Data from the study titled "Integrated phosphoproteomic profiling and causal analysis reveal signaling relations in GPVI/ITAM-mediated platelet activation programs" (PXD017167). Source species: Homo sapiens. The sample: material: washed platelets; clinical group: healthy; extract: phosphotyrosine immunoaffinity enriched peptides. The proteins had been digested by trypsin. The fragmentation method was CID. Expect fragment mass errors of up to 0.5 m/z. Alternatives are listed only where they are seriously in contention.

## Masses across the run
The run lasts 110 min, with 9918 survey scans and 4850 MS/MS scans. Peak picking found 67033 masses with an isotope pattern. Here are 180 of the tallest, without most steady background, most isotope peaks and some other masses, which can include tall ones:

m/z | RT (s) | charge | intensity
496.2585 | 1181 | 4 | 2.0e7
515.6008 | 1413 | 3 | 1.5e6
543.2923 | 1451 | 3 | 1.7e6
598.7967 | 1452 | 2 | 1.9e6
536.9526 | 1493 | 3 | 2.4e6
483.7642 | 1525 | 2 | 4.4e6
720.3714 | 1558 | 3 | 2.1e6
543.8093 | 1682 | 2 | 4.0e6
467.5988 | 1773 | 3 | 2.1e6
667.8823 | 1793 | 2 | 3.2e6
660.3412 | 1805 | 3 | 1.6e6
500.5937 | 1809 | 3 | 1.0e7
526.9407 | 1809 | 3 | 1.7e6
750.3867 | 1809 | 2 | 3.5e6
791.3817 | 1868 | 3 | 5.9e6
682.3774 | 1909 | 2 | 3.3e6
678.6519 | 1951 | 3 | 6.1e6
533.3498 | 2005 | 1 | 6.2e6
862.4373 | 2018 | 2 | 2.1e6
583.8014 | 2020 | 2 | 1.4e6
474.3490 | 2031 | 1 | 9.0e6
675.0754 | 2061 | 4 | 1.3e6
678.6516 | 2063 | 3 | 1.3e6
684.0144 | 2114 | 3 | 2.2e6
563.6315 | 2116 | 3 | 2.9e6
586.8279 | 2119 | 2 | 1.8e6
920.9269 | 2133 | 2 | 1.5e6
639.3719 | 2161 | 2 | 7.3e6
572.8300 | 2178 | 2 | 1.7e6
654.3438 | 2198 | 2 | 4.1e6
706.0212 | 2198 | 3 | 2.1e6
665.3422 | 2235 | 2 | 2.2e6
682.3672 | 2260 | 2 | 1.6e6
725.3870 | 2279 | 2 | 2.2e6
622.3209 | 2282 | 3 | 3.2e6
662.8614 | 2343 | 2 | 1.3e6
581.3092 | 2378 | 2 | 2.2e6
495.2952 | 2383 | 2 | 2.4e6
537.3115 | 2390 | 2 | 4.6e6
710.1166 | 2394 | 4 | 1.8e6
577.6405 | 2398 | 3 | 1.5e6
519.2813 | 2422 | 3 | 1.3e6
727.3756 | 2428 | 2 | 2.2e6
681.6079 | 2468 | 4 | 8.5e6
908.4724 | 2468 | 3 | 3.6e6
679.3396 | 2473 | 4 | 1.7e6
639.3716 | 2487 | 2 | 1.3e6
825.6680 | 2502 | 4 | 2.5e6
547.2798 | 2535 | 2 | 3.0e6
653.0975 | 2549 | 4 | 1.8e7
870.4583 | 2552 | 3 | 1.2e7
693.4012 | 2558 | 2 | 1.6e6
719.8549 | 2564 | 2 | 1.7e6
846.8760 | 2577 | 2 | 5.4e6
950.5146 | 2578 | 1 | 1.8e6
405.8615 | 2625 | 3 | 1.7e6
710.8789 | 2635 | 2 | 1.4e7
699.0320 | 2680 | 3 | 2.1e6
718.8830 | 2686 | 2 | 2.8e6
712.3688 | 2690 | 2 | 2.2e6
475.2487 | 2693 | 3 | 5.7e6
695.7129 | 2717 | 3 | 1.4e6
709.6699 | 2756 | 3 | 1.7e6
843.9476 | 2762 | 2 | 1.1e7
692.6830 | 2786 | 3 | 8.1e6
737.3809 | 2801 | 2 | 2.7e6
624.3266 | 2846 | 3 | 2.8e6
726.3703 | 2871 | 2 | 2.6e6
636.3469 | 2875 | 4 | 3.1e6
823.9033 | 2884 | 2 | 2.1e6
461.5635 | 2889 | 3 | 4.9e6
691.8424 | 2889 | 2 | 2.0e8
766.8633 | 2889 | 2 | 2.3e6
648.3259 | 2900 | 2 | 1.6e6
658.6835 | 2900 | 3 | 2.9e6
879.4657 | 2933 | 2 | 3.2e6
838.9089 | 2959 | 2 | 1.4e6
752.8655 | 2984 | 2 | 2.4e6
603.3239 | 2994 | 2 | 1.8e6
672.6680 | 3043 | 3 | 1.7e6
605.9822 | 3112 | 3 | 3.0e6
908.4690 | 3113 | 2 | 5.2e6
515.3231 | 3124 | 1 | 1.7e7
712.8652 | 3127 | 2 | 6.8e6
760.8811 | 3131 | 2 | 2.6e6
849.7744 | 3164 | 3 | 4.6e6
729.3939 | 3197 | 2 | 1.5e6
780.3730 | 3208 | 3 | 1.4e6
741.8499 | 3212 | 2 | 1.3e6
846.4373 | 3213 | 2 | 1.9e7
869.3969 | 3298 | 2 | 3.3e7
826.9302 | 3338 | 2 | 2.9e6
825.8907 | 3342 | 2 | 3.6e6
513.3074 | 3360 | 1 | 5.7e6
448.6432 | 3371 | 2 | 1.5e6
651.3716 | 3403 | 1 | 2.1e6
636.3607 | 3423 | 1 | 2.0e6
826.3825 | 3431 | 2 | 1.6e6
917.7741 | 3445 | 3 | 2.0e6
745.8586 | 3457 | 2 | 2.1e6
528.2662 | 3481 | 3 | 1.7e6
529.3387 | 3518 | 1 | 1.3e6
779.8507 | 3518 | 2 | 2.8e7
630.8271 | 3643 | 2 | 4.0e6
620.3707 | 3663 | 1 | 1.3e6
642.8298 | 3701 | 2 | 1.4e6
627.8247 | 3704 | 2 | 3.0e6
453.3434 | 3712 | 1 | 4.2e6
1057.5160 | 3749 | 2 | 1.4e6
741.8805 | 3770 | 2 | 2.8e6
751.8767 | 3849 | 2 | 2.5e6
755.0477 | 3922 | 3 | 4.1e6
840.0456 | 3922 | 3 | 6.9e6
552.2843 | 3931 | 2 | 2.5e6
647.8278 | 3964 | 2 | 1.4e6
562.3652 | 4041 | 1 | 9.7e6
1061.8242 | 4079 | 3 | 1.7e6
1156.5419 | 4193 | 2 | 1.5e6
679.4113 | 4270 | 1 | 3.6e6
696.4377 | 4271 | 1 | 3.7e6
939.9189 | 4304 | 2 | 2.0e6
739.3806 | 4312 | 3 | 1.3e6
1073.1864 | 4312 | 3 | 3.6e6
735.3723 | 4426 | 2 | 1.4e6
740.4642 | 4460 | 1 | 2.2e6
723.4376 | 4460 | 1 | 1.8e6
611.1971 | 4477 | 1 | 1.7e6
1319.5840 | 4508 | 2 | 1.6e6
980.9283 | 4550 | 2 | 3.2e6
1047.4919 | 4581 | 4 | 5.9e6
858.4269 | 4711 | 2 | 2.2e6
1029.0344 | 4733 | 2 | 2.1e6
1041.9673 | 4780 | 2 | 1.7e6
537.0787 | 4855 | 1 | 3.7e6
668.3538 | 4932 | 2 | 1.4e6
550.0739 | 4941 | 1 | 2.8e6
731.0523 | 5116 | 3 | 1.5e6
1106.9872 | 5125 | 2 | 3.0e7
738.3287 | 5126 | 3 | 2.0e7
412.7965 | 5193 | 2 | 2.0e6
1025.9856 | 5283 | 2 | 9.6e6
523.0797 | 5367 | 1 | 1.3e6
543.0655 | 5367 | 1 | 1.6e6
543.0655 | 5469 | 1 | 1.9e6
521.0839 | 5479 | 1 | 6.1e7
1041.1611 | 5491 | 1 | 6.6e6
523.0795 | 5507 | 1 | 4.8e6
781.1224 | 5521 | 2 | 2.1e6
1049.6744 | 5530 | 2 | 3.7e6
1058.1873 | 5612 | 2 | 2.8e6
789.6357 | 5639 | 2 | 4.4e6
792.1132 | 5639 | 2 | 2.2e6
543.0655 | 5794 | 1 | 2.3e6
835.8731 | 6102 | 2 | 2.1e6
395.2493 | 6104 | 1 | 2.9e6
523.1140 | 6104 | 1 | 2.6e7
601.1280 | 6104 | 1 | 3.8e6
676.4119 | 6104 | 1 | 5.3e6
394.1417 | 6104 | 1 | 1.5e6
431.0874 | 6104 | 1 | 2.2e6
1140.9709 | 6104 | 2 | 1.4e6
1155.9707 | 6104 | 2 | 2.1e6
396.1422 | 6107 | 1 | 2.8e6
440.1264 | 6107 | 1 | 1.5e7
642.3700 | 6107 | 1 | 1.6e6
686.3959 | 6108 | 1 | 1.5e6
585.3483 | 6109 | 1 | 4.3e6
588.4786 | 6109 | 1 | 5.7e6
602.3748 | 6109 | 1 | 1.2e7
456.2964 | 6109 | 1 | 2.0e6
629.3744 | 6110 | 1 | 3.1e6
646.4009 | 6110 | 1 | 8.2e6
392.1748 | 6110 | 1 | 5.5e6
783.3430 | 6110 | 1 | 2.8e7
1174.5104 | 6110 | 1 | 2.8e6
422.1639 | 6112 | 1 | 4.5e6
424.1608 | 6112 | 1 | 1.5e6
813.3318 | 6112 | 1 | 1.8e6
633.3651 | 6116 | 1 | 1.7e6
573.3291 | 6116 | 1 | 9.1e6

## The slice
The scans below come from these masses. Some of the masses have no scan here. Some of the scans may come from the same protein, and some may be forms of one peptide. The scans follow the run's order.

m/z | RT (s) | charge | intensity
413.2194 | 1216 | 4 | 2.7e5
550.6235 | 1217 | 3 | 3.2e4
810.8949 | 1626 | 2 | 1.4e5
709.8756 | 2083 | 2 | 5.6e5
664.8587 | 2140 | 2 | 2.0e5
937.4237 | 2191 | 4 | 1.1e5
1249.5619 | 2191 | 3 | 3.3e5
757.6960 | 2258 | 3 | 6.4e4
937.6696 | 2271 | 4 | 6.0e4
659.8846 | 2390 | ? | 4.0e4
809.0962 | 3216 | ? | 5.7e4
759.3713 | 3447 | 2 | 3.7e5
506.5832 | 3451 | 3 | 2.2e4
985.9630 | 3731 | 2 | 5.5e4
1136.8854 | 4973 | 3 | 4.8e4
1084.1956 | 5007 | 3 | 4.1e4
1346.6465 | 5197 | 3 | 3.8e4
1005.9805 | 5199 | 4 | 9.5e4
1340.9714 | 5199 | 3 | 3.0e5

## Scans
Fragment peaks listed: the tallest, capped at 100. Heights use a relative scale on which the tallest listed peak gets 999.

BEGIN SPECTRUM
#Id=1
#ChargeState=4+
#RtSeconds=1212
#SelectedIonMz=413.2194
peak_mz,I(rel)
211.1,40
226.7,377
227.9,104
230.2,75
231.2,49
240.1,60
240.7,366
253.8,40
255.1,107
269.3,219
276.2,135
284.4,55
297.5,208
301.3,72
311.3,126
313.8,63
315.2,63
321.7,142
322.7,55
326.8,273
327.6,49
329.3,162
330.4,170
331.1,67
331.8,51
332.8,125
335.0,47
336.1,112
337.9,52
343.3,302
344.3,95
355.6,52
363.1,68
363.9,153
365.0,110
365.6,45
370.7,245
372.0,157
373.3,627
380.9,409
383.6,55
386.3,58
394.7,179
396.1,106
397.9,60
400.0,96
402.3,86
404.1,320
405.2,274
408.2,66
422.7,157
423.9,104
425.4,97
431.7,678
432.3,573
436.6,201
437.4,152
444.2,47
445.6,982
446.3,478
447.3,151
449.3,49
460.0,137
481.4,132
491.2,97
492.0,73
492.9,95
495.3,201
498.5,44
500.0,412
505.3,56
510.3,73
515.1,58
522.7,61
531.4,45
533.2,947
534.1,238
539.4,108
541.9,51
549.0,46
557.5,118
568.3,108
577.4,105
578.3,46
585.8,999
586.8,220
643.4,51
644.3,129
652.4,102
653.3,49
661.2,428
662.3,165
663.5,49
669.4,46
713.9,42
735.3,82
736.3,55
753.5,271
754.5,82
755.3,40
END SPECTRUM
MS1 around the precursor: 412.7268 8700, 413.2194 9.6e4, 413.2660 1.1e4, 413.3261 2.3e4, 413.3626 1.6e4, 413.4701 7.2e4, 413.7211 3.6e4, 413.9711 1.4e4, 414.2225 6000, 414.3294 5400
Annotation: b2++ at 240.7, b3++ at 269.3, y2 at 276.2, a1 at 315.2, b4++ at 326.8, b1 at 343.3, b8+++ at 373.3, y6++ at 380.9, y3 at 404.1, b6++ at 445.6, b7++ at 495.3, y8++ at 500.0, y4 at 533.2, y4 M+1 at 534.1, y9++ at 557.5, y10++ at 585.8, b4 at 652.4, b4 M+1 at 653.3, y5 at 661.2, y5 M+1 at 662.3, b5-H2O at 735.3
Peptide candidates:
#1 [TMT6plex]-LHGDTHVQEQTR | near certain, 99%

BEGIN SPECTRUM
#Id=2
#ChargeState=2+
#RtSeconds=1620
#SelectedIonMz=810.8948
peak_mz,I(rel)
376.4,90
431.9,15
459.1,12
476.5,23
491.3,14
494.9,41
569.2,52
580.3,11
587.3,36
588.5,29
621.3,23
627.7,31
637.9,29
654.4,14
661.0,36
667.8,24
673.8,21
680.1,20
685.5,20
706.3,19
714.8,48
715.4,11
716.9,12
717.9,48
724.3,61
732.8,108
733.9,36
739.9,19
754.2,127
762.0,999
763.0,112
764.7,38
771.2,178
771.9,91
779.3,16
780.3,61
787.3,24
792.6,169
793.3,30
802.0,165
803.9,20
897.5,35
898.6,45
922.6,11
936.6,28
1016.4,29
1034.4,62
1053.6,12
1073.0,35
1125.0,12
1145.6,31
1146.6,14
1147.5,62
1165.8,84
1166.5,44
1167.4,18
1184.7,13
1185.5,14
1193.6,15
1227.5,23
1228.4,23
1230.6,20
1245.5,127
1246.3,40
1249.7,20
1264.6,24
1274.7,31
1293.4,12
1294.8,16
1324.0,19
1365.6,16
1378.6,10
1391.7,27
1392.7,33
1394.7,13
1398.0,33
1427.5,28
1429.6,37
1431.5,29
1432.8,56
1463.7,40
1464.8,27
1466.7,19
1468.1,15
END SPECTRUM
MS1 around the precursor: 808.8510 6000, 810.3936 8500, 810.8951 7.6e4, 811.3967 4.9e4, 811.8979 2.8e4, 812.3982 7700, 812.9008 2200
Annotation: y1 at 376.4, b3-H2O at 569.2, b3 at 587.3, b4 at 724.3, precursor-H2O++ at 802.0, y4 at 897.5, y5-H2O at 1016.4, y5 at 1034.4, y6-NH3 at 1145.6, y6-NH3 M+1 at 1146.6, b7-H2O at 1227.5, b7-NH3 at 1228.4, b7 at 1245.5
Peptide candidates:
#1 [TMT6plex]-TQQHY[Phospho]YDK[TMT6plex] | likely, 80%
#2 [TMT6plex]-TQQHYY[Phospho]DK[TMT6plex] | long shot, 20%
The fragments leave the site open.

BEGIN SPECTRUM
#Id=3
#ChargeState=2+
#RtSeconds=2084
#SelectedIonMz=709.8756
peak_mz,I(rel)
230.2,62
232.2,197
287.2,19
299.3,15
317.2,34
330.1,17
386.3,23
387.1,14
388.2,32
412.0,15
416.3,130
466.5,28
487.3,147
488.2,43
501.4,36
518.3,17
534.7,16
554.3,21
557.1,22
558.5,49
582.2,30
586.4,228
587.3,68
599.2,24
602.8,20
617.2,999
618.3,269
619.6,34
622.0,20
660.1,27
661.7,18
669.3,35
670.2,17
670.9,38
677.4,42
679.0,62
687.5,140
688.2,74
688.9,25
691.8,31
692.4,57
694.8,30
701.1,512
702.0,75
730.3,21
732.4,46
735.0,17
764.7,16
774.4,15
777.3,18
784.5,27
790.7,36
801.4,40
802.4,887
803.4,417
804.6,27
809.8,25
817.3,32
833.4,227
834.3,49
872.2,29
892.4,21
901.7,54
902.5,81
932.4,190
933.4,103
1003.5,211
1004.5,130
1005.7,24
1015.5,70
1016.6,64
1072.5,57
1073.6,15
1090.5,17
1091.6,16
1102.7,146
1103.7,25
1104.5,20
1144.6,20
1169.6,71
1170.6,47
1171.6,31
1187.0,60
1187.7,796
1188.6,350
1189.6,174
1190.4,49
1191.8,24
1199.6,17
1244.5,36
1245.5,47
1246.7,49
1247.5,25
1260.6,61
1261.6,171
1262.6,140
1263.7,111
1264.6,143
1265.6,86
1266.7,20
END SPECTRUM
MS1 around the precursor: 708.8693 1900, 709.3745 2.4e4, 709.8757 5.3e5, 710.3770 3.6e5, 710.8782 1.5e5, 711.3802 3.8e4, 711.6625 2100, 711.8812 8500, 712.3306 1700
Annotation: y2 at 232.2, b1 at 317.2, a2 at 388.2, b2 at 416.3, b3 at 487.3, b3 M+1 at 488.2, y5 at 518.3, a4 at 558.5, b4 at 586.4, b4 M+1 at 587.3, y6-H2O at 599.2, y6 at 617.2, y6 M+1 at 618.3, b5-H2O at 669.3, b5-H2O M+1 at 670.2, b5 at 687.5, precursor-H2O++ at 701.1, y7 at 732.4, b6-H2O at 784.5, b6 at 802.4, b6 M+1 at 803.4, y8 at 833.4, y8 M+1 at 834.3, b7 at 901.7, y9 at 932.4, y9 M+1 at 933.4, y10 at 1003.5, y10 M+1 at 1004.5, b8 at 1015.5, b9 at 1072.5, b9 M+1 at 1073.6, y11 at 1102.7, y11 M+1 at 1103.7, b10-H2O at 1169.6, b10 at 1187.7, b10 M+1 at 1188.6, b11 at 1244.5
Peptide candidates:
#1 [TMT6plex]-SVAVTDVNGDGR | near certain, 99%

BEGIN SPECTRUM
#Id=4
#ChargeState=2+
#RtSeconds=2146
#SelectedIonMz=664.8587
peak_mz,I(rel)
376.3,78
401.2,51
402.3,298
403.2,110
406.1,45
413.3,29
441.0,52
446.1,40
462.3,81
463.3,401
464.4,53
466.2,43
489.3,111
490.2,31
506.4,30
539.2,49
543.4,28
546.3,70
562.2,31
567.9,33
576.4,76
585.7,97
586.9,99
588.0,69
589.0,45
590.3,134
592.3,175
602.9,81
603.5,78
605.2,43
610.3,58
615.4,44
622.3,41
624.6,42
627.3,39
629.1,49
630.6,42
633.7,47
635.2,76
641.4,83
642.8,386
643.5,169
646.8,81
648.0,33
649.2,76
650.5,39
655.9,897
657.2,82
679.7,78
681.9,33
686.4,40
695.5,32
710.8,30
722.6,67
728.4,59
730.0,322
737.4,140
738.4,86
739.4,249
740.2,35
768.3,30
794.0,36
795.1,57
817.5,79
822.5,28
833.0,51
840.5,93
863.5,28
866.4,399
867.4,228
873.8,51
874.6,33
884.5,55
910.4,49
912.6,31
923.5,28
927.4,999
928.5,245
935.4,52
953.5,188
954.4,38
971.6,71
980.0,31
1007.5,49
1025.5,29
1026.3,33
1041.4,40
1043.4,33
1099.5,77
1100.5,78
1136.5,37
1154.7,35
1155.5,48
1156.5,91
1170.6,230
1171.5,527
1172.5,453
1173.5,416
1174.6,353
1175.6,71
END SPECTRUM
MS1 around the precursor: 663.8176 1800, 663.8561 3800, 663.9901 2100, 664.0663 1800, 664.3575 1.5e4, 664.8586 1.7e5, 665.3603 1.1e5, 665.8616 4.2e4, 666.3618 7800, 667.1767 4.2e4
Annotation: y1 at 376.3, b2 at 402.3, b2 M+1 at 403.2, y2 at 463.3, b3 at 489.3, b3 M+1 at 490.2, b4 at 590.3, y3 at 592.3, precursor-H2O++ at 655.9, b5 at 737.4, b5 M+1 at 738.4, y4 at 739.4, y4 M+1 at 740.2, y5-H2O at 822.5, y5 at 840.5, b6 at 866.4, b6 M+1 at 867.4, y6 at 927.4, y6 M+1 at 928.5, b7-H2O at 935.4, b7 at 953.5, b7 M+1 at 954.4, y7-NH3 at 1025.5
Peptide candidates:
#1 [TMT6plex]-GDSTFESK[TMT6plex] | near certain, 99%

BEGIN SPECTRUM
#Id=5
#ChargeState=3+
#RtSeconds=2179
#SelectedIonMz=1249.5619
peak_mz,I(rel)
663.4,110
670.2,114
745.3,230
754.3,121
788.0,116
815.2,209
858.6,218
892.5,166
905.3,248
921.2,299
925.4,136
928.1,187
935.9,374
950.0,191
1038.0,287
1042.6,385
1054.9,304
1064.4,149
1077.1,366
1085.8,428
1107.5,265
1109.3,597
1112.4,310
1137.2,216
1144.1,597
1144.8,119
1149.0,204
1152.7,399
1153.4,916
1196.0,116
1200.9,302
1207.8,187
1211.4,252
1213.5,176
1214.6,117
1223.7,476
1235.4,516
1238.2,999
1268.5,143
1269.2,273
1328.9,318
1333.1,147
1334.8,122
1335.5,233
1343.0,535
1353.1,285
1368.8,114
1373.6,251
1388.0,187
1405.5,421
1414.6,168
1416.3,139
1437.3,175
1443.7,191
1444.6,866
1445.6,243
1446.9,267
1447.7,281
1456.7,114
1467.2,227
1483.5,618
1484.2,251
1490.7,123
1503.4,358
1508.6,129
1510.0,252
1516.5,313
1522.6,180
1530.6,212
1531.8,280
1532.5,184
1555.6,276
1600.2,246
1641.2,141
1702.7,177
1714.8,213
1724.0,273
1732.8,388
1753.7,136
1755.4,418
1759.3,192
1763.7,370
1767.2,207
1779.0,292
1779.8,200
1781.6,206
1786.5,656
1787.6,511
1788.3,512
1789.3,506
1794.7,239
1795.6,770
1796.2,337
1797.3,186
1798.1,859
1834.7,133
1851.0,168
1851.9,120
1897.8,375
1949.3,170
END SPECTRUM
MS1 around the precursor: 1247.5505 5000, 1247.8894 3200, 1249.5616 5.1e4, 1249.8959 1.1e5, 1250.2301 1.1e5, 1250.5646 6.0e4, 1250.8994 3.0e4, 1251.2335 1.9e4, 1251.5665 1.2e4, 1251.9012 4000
Annotation: y7-H2O at 670.2, y8 at 745.3, b16++ at 892.5, y20++ at 925.4, y23++ at 1109.3, b22++ at 1149.0, y24++ at 1152.7, b11 at 1213.5, b11 M+1 at 1214.6, b25++ at 1343.0, b27++ at 1414.6, b13 at 1443.7, y31++ at 1483.5, y16-NH3 at 1490.7, b14 or b30++ at 1530.6, y35++ at 1702.7, b17 at 1897.8
Peptide candidates:
#1 [TMT6plex]-GGSTSYGTGSETESPRNPSSAGSWNSGSSGPGSTGNR | very likely, 90%

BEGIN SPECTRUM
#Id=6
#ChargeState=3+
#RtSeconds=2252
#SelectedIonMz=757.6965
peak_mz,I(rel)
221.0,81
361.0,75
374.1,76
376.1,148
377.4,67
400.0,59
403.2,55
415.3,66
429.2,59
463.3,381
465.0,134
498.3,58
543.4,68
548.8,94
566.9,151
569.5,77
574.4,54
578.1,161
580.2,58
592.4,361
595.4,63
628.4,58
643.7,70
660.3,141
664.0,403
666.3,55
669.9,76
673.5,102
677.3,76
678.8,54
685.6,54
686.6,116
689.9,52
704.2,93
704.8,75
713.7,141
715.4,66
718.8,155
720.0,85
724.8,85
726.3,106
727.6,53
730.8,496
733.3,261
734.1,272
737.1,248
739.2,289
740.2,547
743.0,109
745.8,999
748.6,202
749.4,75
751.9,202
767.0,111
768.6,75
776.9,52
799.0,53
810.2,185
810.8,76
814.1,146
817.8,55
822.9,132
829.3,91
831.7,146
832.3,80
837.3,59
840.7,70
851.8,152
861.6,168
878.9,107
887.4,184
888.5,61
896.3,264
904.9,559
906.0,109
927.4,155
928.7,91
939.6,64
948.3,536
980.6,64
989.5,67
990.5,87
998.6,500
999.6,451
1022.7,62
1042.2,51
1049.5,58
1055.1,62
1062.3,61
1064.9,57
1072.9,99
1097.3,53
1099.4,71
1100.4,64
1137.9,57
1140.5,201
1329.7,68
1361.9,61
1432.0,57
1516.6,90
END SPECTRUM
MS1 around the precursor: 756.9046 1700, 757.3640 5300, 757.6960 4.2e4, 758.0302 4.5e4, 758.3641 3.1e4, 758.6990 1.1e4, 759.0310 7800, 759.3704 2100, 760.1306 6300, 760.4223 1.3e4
Against scan 4, the neutral mass is about 942.36 Da heavier. The peaks in common include that scan's y1, y2, y3 and y6.
Annotation: y1 at 376.1, y2 at 463.3, b10-NH3++ or b10-H2O++ at 578.1, y3 at 592.4, y9++ at 628.4, b12-H2O++ or b12-NH3++ at 664.0, b7 or y4 at 739.2, precursor-H2O+++ at 751.9, y11++ or b14++ at 767.0, y12++ at 810.2, b15-NH3++ or b15-H2O++ at 831.7, y13-H2O++ at 851.8, b16++ or y14++ at 904.9, y6 at 927.4, b17++ or y15++ at 948.3, y16++ at 998.6, y8 at 1099.4
Peptide candidates:
#1 QFTSSTSYNRGDSTFESK[TMT6plex] | near certain, 99%

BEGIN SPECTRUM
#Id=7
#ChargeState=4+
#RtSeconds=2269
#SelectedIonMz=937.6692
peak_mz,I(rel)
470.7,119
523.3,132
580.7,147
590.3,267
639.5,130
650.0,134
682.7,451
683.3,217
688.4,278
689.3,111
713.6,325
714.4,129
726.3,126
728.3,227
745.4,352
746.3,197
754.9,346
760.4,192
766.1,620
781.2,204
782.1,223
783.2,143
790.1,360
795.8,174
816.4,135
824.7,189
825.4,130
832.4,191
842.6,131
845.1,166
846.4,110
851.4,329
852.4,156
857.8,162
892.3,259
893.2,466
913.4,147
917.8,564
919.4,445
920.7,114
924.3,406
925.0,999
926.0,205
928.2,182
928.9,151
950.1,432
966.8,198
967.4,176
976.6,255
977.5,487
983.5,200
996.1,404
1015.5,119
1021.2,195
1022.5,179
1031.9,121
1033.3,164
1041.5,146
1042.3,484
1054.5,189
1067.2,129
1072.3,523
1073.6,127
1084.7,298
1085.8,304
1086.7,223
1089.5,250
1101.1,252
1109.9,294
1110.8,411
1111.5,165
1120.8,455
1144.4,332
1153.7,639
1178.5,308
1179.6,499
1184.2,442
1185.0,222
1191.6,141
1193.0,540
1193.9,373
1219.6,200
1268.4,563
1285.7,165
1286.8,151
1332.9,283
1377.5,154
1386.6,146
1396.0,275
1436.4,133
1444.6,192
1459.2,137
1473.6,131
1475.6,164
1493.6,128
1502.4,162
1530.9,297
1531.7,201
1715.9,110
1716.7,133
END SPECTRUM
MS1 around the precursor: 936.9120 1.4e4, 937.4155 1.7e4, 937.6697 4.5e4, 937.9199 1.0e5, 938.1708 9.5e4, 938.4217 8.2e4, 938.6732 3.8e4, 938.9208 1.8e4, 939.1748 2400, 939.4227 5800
Annotation: y7 at 688.4, y7 M+1 at 689.3, y8-NH3 at 728.3, y8 at 745.4, y8 M+1 at 746.3, y16++ at 754.9, y9 at 832.4, y28+++ at 917.8, y10 at 919.4, y11 at 976.6, b19++ at 1041.5, y23++ at 1109.9, b21++ at 1120.8, y13 at 1178.5, b23++ at 1193.0, y26++ at 1268.4, b24++ at 1285.7, y27++ at 1332.9, b26++ at 1386.6, b29++ at 1502.4, b30++ at 1530.9
Peptide candidates:
#1 [TMT6plex]-GGSTSYGTGSETESPRNPSSAGSWN[Deamidated]SGSSGPGSTGNR | toss-up, 50%
#2 [TMT6plex]-GGSTSYGTGSETESPRNPSSAGSWNSGSSGPGSTGN[Deamidated]R | long shot, 25%
#3 [TMT6plex]-GGSTSYGTGSETESPRN[Deamidated]PSSAGSWNSGSSGPGSTGNR | long shot, 10%
The fragments leave the site open.

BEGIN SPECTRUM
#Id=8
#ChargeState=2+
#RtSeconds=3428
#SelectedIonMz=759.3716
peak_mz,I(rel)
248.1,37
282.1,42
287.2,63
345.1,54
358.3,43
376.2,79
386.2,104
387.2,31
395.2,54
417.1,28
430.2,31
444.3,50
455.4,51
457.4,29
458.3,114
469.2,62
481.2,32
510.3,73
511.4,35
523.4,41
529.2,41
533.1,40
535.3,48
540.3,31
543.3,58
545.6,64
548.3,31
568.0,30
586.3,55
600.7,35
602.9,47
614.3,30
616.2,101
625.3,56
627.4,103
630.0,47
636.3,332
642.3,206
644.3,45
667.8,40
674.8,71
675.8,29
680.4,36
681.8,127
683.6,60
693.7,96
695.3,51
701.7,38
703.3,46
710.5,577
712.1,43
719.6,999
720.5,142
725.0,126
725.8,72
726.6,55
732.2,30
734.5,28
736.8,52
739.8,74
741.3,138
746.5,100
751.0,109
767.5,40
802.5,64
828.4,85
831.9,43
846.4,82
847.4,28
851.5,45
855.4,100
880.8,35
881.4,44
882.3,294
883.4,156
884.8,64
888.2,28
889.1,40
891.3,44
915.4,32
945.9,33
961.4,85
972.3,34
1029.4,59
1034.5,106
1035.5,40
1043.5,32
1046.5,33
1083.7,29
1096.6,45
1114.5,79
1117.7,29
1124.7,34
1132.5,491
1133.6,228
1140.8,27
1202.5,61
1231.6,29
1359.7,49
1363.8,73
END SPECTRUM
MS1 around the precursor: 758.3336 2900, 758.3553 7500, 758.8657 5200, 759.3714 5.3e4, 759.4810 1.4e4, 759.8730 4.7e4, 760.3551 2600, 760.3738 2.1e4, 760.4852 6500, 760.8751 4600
Annotation: b1 at 287.2, b2 at 386.2, b2 M+1 at 387.2, a3 at 455.4, b4 at 540.3, y10++ at 616.2, y4 at 636.3, b6 at 767.5, b7 at 882.3, b7 M+1 at 883.4, y7-NH3 at 961.4, y9-H2O at 1114.5, y9 at 1132.5, y9 M+1 at 1133.6
Peptide candidates:
#1 [TMT6plex]-GVPGQVDFY[Phospho]AR | near certain, 99%

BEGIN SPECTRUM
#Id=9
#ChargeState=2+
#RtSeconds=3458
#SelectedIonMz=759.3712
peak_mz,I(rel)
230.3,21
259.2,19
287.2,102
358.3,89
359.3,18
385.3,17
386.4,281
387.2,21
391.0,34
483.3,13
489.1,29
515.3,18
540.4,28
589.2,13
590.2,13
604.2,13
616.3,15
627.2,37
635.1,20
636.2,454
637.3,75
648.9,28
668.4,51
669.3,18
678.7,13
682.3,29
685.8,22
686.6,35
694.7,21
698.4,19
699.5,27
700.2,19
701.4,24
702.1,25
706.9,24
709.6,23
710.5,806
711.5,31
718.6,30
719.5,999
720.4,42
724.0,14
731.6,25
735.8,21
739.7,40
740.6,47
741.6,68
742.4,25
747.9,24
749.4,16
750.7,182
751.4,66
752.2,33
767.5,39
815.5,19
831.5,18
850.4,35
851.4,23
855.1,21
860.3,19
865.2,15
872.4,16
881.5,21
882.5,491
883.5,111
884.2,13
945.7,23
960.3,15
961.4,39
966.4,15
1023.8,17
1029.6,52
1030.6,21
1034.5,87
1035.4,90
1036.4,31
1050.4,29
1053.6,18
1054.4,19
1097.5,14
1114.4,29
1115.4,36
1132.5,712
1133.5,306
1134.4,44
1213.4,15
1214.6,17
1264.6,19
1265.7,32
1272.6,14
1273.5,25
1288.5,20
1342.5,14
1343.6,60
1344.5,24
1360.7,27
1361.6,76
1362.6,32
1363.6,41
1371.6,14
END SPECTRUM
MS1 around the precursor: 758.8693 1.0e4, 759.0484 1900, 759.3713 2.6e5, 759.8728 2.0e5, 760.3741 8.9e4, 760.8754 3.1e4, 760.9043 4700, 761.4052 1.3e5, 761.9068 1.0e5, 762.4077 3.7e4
The same precursor as scan 8. The peaks in common include that scan's b1, b2, b4, b6, b7, y4 and y9.
Annotation: b1 at 287.2, a2 at 358.3, b2 at 386.4, b2 M+1 at 387.2, y3 at 489.1, b4 at 540.4, y4 at 636.2, y4 M+1 at 637.3, b5 at 668.4, b5 M+1 at 669.3, precursor-H2O++ at 750.7, b6 at 767.5, y6 at 850.4, y6 M+1 at 851.4, b7 at 882.5, b7 M+1 at 883.5, y7-NH3 at 961.4, b8 at 1029.6, b8 M+1 at 1030.6, y8 at 1035.4, y8 M+1 at 1036.4, y9-H2O at 1114.4, y9-NH3 at 1115.4, y9 at 1132.5, y9 M+1 at 1133.5, b10 at 1343.6, b10 M+1 at 1344.5
Peptide candidates:
#1 [TMT6plex]-GVPGQVDFY[Phospho]AR | near certain, 99%

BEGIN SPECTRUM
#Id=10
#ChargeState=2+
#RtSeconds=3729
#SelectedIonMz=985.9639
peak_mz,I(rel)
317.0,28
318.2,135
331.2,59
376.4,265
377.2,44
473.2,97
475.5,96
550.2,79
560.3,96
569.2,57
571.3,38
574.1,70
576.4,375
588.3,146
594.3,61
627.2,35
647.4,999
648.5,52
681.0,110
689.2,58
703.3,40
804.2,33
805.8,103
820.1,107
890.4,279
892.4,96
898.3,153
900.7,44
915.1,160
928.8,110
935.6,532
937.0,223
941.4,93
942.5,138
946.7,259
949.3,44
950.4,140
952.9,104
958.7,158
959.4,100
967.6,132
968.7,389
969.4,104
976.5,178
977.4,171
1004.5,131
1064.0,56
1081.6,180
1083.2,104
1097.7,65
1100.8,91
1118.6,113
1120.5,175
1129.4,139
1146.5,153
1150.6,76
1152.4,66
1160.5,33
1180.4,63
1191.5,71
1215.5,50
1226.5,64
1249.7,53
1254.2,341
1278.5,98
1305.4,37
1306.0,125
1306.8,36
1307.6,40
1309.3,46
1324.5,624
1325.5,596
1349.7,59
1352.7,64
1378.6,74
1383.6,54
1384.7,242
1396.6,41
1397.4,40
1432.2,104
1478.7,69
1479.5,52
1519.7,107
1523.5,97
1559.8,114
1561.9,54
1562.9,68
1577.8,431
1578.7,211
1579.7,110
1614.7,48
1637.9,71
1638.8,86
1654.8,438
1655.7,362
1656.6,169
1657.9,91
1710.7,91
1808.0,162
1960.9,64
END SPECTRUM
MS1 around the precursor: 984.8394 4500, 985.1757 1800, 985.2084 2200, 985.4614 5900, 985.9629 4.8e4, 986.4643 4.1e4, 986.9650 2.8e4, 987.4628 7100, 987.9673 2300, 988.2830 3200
Annotation: no ion series assigned
Peptide candidates: unidentified

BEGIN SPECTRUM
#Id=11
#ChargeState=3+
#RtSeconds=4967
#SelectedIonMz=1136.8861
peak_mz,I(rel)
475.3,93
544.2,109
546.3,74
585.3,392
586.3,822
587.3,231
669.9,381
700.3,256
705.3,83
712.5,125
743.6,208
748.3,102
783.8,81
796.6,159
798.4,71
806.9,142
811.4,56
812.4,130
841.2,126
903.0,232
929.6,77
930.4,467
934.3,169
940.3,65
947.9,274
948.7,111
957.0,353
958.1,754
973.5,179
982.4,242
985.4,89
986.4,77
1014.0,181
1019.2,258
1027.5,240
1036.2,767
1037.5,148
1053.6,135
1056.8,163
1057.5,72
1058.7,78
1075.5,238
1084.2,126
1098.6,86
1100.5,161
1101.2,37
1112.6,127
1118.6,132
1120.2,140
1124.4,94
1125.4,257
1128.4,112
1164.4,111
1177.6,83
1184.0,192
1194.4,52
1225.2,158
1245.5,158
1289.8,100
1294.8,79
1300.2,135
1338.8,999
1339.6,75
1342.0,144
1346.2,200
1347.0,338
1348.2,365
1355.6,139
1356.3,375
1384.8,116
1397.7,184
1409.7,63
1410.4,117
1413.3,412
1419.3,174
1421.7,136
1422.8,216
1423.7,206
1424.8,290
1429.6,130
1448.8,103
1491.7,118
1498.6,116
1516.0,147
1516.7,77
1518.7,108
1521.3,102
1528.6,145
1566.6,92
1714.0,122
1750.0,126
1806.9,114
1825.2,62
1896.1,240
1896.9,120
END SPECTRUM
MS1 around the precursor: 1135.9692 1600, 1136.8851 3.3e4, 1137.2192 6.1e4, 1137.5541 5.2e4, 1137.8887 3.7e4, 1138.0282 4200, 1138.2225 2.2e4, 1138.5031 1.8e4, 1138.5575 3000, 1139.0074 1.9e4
Annotation: b3 at 475.3, b4 at 546.3, y5 at 585.3, y12++ at 669.9, y6 at 700.3, b7 at 811.4, y18++ or b17-H2O++ at 947.9, b17++ at 957.0, b9 at 985.4, b19++ at 1036.2, y9 at 1057.5, b20-H2O++ at 1075.5, b10 at 1098.6, y10 at 1128.4, y12 at 1338.8, y12 M+1 at 1339.6, b25-H2O++ at 1346.2, b25++ at 1355.6, y13 at 1409.7, b28-H2O++ at 1516.7
Peptide candidates:
#1 [TMT6plex]-ASSAPPASSLY[Phospho]SSPVNSSAPLAEDIDPELAR | likely, 75%
#2 [TMT6plex]-ASSAPPASSLYSS[Phospho]PVNSSAPLAEDIDPELAR | long shot, 10%
The fragments leave the site open.

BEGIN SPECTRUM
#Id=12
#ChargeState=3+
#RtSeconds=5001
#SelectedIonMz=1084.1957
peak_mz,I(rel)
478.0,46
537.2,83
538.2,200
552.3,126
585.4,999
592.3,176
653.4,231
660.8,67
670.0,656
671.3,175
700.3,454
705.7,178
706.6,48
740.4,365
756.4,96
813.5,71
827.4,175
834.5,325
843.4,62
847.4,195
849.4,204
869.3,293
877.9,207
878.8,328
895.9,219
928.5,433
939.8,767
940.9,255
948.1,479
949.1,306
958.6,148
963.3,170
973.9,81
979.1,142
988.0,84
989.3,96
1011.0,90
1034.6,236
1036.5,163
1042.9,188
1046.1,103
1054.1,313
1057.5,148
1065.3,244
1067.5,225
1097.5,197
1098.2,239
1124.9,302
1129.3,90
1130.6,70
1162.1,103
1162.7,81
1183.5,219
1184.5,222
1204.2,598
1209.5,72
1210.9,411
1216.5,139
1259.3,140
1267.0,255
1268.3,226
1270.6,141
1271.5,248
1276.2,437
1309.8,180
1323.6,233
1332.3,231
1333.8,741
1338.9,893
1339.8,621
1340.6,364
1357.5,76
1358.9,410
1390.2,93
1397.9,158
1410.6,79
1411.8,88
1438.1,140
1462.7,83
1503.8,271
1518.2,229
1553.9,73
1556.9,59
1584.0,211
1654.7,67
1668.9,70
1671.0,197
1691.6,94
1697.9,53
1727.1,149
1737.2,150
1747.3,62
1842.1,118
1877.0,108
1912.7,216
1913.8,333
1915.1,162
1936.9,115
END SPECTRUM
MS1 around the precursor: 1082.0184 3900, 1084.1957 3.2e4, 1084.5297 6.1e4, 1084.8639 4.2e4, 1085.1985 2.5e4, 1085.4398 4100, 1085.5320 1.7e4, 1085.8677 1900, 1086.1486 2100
Annotation: y5 at 585.4, b5 at 653.4, y12++ at 670.0, y6 at 700.3, b6 at 740.4, y7 at 813.5, b7 at 827.4, b14++ at 834.5, y16++ at 849.4, b15++ at 877.9, y8 at 928.5, y20++ at 1034.6, y9 at 1057.5, b20++ at 1097.5, b21++ at 1162.1, b9 at 1183.5, b22-H2O++ at 1210.9, b10 at 1270.6, b23++ at 1276.2, b24++ at 1333.8, y12 at 1338.9, y12 M+1 at 1339.8, b11 at 1357.5, b13 at 1553.9, y15 at 1584.0, y16 at 1697.9
Peptide candidates:
#1 [TMT6plex]-SAPPASSLY[Phospho]SSPVNSSAPLAEDIDPELAR | near certain, 98%

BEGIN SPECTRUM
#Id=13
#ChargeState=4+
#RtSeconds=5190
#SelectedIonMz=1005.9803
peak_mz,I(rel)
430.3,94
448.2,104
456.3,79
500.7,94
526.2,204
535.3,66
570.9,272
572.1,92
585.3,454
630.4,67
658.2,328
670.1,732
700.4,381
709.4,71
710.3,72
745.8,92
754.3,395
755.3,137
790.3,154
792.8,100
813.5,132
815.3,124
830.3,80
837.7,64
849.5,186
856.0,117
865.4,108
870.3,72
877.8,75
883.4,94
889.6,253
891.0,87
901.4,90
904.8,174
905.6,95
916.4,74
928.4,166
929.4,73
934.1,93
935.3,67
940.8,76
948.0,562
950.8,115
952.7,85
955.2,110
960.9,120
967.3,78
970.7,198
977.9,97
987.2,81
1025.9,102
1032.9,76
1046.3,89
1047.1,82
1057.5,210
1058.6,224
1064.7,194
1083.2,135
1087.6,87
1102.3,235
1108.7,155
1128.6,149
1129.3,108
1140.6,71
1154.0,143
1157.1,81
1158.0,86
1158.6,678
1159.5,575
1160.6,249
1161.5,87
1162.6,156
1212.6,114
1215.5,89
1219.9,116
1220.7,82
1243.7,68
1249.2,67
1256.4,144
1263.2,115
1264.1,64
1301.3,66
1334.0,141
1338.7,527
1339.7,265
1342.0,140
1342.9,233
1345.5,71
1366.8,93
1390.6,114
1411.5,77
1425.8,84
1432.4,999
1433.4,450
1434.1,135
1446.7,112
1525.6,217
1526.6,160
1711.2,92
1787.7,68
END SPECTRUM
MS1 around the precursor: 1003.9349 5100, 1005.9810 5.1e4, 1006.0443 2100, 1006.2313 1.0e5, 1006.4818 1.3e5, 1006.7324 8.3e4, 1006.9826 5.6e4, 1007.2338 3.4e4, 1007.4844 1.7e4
Relative to scan 12, this peptide measures about 770.33 Da heavier. Shared peaks include scan 12's y5, y6, y7, y8, y9, y12, y12++ and y16++. Moved by the same mass, divided by the ion's charge: that scan's b14++ to 1219.9 (b22++ here), b15++ to 1263.2 (b23++ here).
Annotation: b2 at 430.3, y5 at 585.3, a4 at 630.4, b4 at 658.2, y12++ at 670.1, y6 at 700.4, y7 at 813.5, y16++ at 849.5, y8 at 928.4, y8 M+1 at 929.4, y18++ at 948.0, y9 at 1057.5, b19++ at 1064.7, b9 at 1087.6, y10 at 1128.6, b10-H2O at 1140.6, b10 at 1158.6, b10 M+1 at 1159.5, b21++ at 1162.6, y22++ at 1212.6, b22++ at 1219.9, y23++ at 1256.4, b23++ at 1263.2, y12 at 1338.7, y12 M+1 at 1339.7, b26++ at 1390.6, y27++ at 1432.4
Peptide candidates:
#1 [TMT6plex]-AEPMPSASSAPPASSLY[Phospho]SSPVNSSAPLAEDIDPELAR | likely, 75%
#2 [TMT6plex]-AEPMPSASSAPPASSLYSS[Phospho]PVNSSAPLAEDIDPELAR | long shot, 15%
The fragments leave the site open.

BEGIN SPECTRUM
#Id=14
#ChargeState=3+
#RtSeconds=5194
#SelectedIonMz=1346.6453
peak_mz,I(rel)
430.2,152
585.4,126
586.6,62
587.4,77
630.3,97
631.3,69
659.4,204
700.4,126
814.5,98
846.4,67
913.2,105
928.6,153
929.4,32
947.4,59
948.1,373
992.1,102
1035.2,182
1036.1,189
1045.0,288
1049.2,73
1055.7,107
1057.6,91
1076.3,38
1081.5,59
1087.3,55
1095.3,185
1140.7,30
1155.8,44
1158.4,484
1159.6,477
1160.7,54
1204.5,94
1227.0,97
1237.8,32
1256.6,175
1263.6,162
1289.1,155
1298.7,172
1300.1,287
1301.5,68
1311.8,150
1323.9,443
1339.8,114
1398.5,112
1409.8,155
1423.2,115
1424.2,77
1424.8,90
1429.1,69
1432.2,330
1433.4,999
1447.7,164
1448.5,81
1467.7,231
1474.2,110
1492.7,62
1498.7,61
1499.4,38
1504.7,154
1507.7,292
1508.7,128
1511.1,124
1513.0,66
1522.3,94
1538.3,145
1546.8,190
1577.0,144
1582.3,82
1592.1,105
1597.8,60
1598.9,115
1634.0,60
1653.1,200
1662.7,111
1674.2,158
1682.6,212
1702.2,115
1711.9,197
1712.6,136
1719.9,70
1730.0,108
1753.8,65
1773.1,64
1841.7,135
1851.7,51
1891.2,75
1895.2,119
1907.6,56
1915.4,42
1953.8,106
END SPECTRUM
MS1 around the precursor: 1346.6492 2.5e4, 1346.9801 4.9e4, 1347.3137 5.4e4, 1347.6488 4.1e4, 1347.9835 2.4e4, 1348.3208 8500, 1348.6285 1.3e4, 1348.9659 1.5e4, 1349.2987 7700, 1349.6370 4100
Annotation: b2 at 430.2, y5 at 585.4, y5 M+1 at 586.6, y6 at 700.4, y8 at 928.6, y18++ at 947.4, y9 at 1057.6, b26++ at 1398.5, y13 at 1409.8, y27-H2O++ at 1423.2, y27++ at 1432.2, y28++ at 1467.7, a14 at 1498.7, y29++ at 1511.1, y32++ at 1634.0, y33++ at 1682.6
Peptide candidates:
#1 [TMT6plex]-AEPM[Oxidation]PSASSAPPASSLY[Phospho]SSPVNSSAPLAEDIDPELAR as its M+1 isotope | long shot, 30%
#2 [TMT6plex]-AEPM[Oxidation]PSASSAPPASSLYSS[Phospho]PVNSSAPLAEDIDPELAR as its M+1 isotope | long shot, 25%
#3 [TMT6plex]-AEPM[Oxidation]PSASSAPPASSLYSSPVNSS[Phospho]APLAEDIDPELAR as its M+1 isotope | long shot, 5%
#4 [TMT6plex]-AEPM[Oxidation]PSASSAPPASSLYS[Phospho]SPVNSSAPLAEDIDPELAR as its M+1 isotope | long shot, 5%
The fragments leave the site open.

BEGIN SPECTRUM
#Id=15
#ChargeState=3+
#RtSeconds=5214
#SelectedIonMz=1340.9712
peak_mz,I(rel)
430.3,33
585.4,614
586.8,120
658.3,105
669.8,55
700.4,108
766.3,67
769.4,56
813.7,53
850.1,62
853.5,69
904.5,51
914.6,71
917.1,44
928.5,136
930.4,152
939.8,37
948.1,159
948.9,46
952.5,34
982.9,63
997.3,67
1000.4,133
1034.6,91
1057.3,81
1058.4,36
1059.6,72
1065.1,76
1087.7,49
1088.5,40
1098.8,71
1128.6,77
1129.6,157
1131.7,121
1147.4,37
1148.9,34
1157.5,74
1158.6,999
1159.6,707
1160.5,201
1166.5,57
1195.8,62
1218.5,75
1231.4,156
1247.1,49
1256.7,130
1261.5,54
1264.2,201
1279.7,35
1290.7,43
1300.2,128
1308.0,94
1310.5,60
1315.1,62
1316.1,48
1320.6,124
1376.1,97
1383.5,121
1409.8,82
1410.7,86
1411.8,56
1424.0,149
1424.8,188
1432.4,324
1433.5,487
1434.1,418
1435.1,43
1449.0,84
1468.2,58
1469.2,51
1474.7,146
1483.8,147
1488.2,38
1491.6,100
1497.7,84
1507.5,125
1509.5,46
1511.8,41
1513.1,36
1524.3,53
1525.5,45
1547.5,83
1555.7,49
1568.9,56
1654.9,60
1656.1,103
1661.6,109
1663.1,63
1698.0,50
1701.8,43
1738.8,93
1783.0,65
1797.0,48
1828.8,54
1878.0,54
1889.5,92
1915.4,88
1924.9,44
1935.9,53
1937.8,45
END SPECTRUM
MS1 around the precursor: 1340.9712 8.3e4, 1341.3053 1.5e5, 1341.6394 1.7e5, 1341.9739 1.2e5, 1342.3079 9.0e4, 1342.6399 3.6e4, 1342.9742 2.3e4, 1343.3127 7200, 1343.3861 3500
Annotation: b2 at 430.3, y5 at 585.4, b4 at 658.3, y6 at 700.4, y8 at 928.5, b8 at 1000.4, y10 at 1128.6, b10 at 1158.6, b10 M+1 at 1159.6, y23-H2O++ at 1247.1, y12-H2O at 1320.6, y26++ or y27-H3PO4++ at 1383.5, y13 at 1409.8, y13 M+1 at 1410.7, y27++ at 1432.4, b28-H3PO4++ at 1433.5, b29++ at 1547.5, b30-H3PO4++ at 1555.7, b31++ at 1661.6, y34-H2O++ at 1738.8, b34-H3PO4++ at 1783.0, y17 at 1797.0, b36-H2O++ or b36-NH3++ at 1915.4
Peptide candidates:
#1 [TMT6plex]-AEPMPSASSAPPASSLYSS[Phospho]PVNSSAPLAEDIDPELAR | long shot, 25%
#2 [TMT6plex]-AEPMPSASSAPPASSLY[Phospho]SSPVNSSAPLAEDIDPELAR | long shot, 20%
#3 [TMT6plex]-AEPMPSASSAPPASS[Phospho]LYSSPVNSSAPLAEDIDPELAR | long shot, 15%
#4 [TMT6plex]-AEPMPSASSAPPAS[Phospho]SLYSSPVNSSAPLAEDIDPELAR | long shot, 10%
The fragments leave the site open.

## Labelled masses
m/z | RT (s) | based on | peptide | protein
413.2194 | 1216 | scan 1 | [TMT6plex]-LHGDTHVQEQTR | ITGA2B
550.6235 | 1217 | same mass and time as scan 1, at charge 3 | [TMT6plex]-LHGDTHVQEQTR | ITGA2B
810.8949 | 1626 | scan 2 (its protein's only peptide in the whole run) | [TMT6plex]-TQQHY[Phospho]YDK[TMT6plex] (site uncertain) | PYGL (rests on one peptide)
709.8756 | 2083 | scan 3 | [TMT6plex]-SVAVTDVNGDGR | ITGA2B
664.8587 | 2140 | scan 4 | [TMT6plex]-GDSTFESK[TMT6plex] | FGA
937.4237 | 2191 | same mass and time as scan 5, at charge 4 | [TMT6plex]-GGSTSYGTGSETESPRNPSSAGSWNSGSSGPGSTGNR | FGA
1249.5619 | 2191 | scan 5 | [TMT6plex]-GGSTSYGTGSETESPRNPSSAGSWNSGSSGPGSTGNR | FGA
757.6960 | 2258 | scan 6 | QFTSSTSYNRGDSTFESK[TMT6plex] | FGA
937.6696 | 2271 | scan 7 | [TMT6plex]-GGSTSYGTGSETESPRNPSSAGSWN[Deamidated]SGSSGPGSTGNR (only a guess) | FGA, if the peptide is right
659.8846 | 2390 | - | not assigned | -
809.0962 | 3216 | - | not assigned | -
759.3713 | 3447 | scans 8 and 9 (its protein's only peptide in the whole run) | [TMT6plex]-GVPGQVDFY[Phospho]AR | PDK1 (rests on one peptide)
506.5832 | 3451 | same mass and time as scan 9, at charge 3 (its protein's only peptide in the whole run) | [TMT6plex]-GVPGQVDFY[Phospho]AR | PDK1 (rests on one peptide)
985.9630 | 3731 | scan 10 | not assigned | -
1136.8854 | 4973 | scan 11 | [TMT6plex]-ASSAPPASSLY[Phospho]SSPVNSSAPLAEDIDPELAR (site uncertain) | HGS
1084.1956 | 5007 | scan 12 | [TMT6plex]-SAPPASSLY[Phospho]SSPVNSSAPLAEDIDPELAR | HGS
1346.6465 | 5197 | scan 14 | [TMT6plex]-AEPM[Oxidation]PSASSAPPASSLY[Phospho]SSPVNSSAPLAEDIDPELAR as its M+1 isotope (only a guess) | HGS, if the peptide is right
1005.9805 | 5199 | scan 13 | [TMT6plex]-AEPMPSASSAPPASSLY[Phospho]SSPVNSSAPLAEDIDPELAR (site uncertain) | HGS
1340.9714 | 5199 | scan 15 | [TMT6plex]-AEPMPSASSAPPASSLYSS[Phospho]PVNSSAPLAEDIDPELAR (only a guess) | HGS, if the peptide is right

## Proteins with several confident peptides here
- Scans 1 and 3: 2 peptides of Integrin alpha-IIb (ITGA2B, P08514). These scans cover residues 323-334 and 617-628 of its 1039 residues.
- Scans 4, 5 and 6: 3 peptides of Fibrinogen alpha chain (FGA, P02671). These scans cover residues 272-308 and 582-599 of its 866 residues. Scan 7 may belong here too.
- Scans 11, 12 and 13: 3 peptides of Hepatocyte growth factor-regulated tyrosine kinase substrate (HGS, O14964). These scans cover residues 292-328 of its 777 residues. Scans 14 and 15 may belong here too.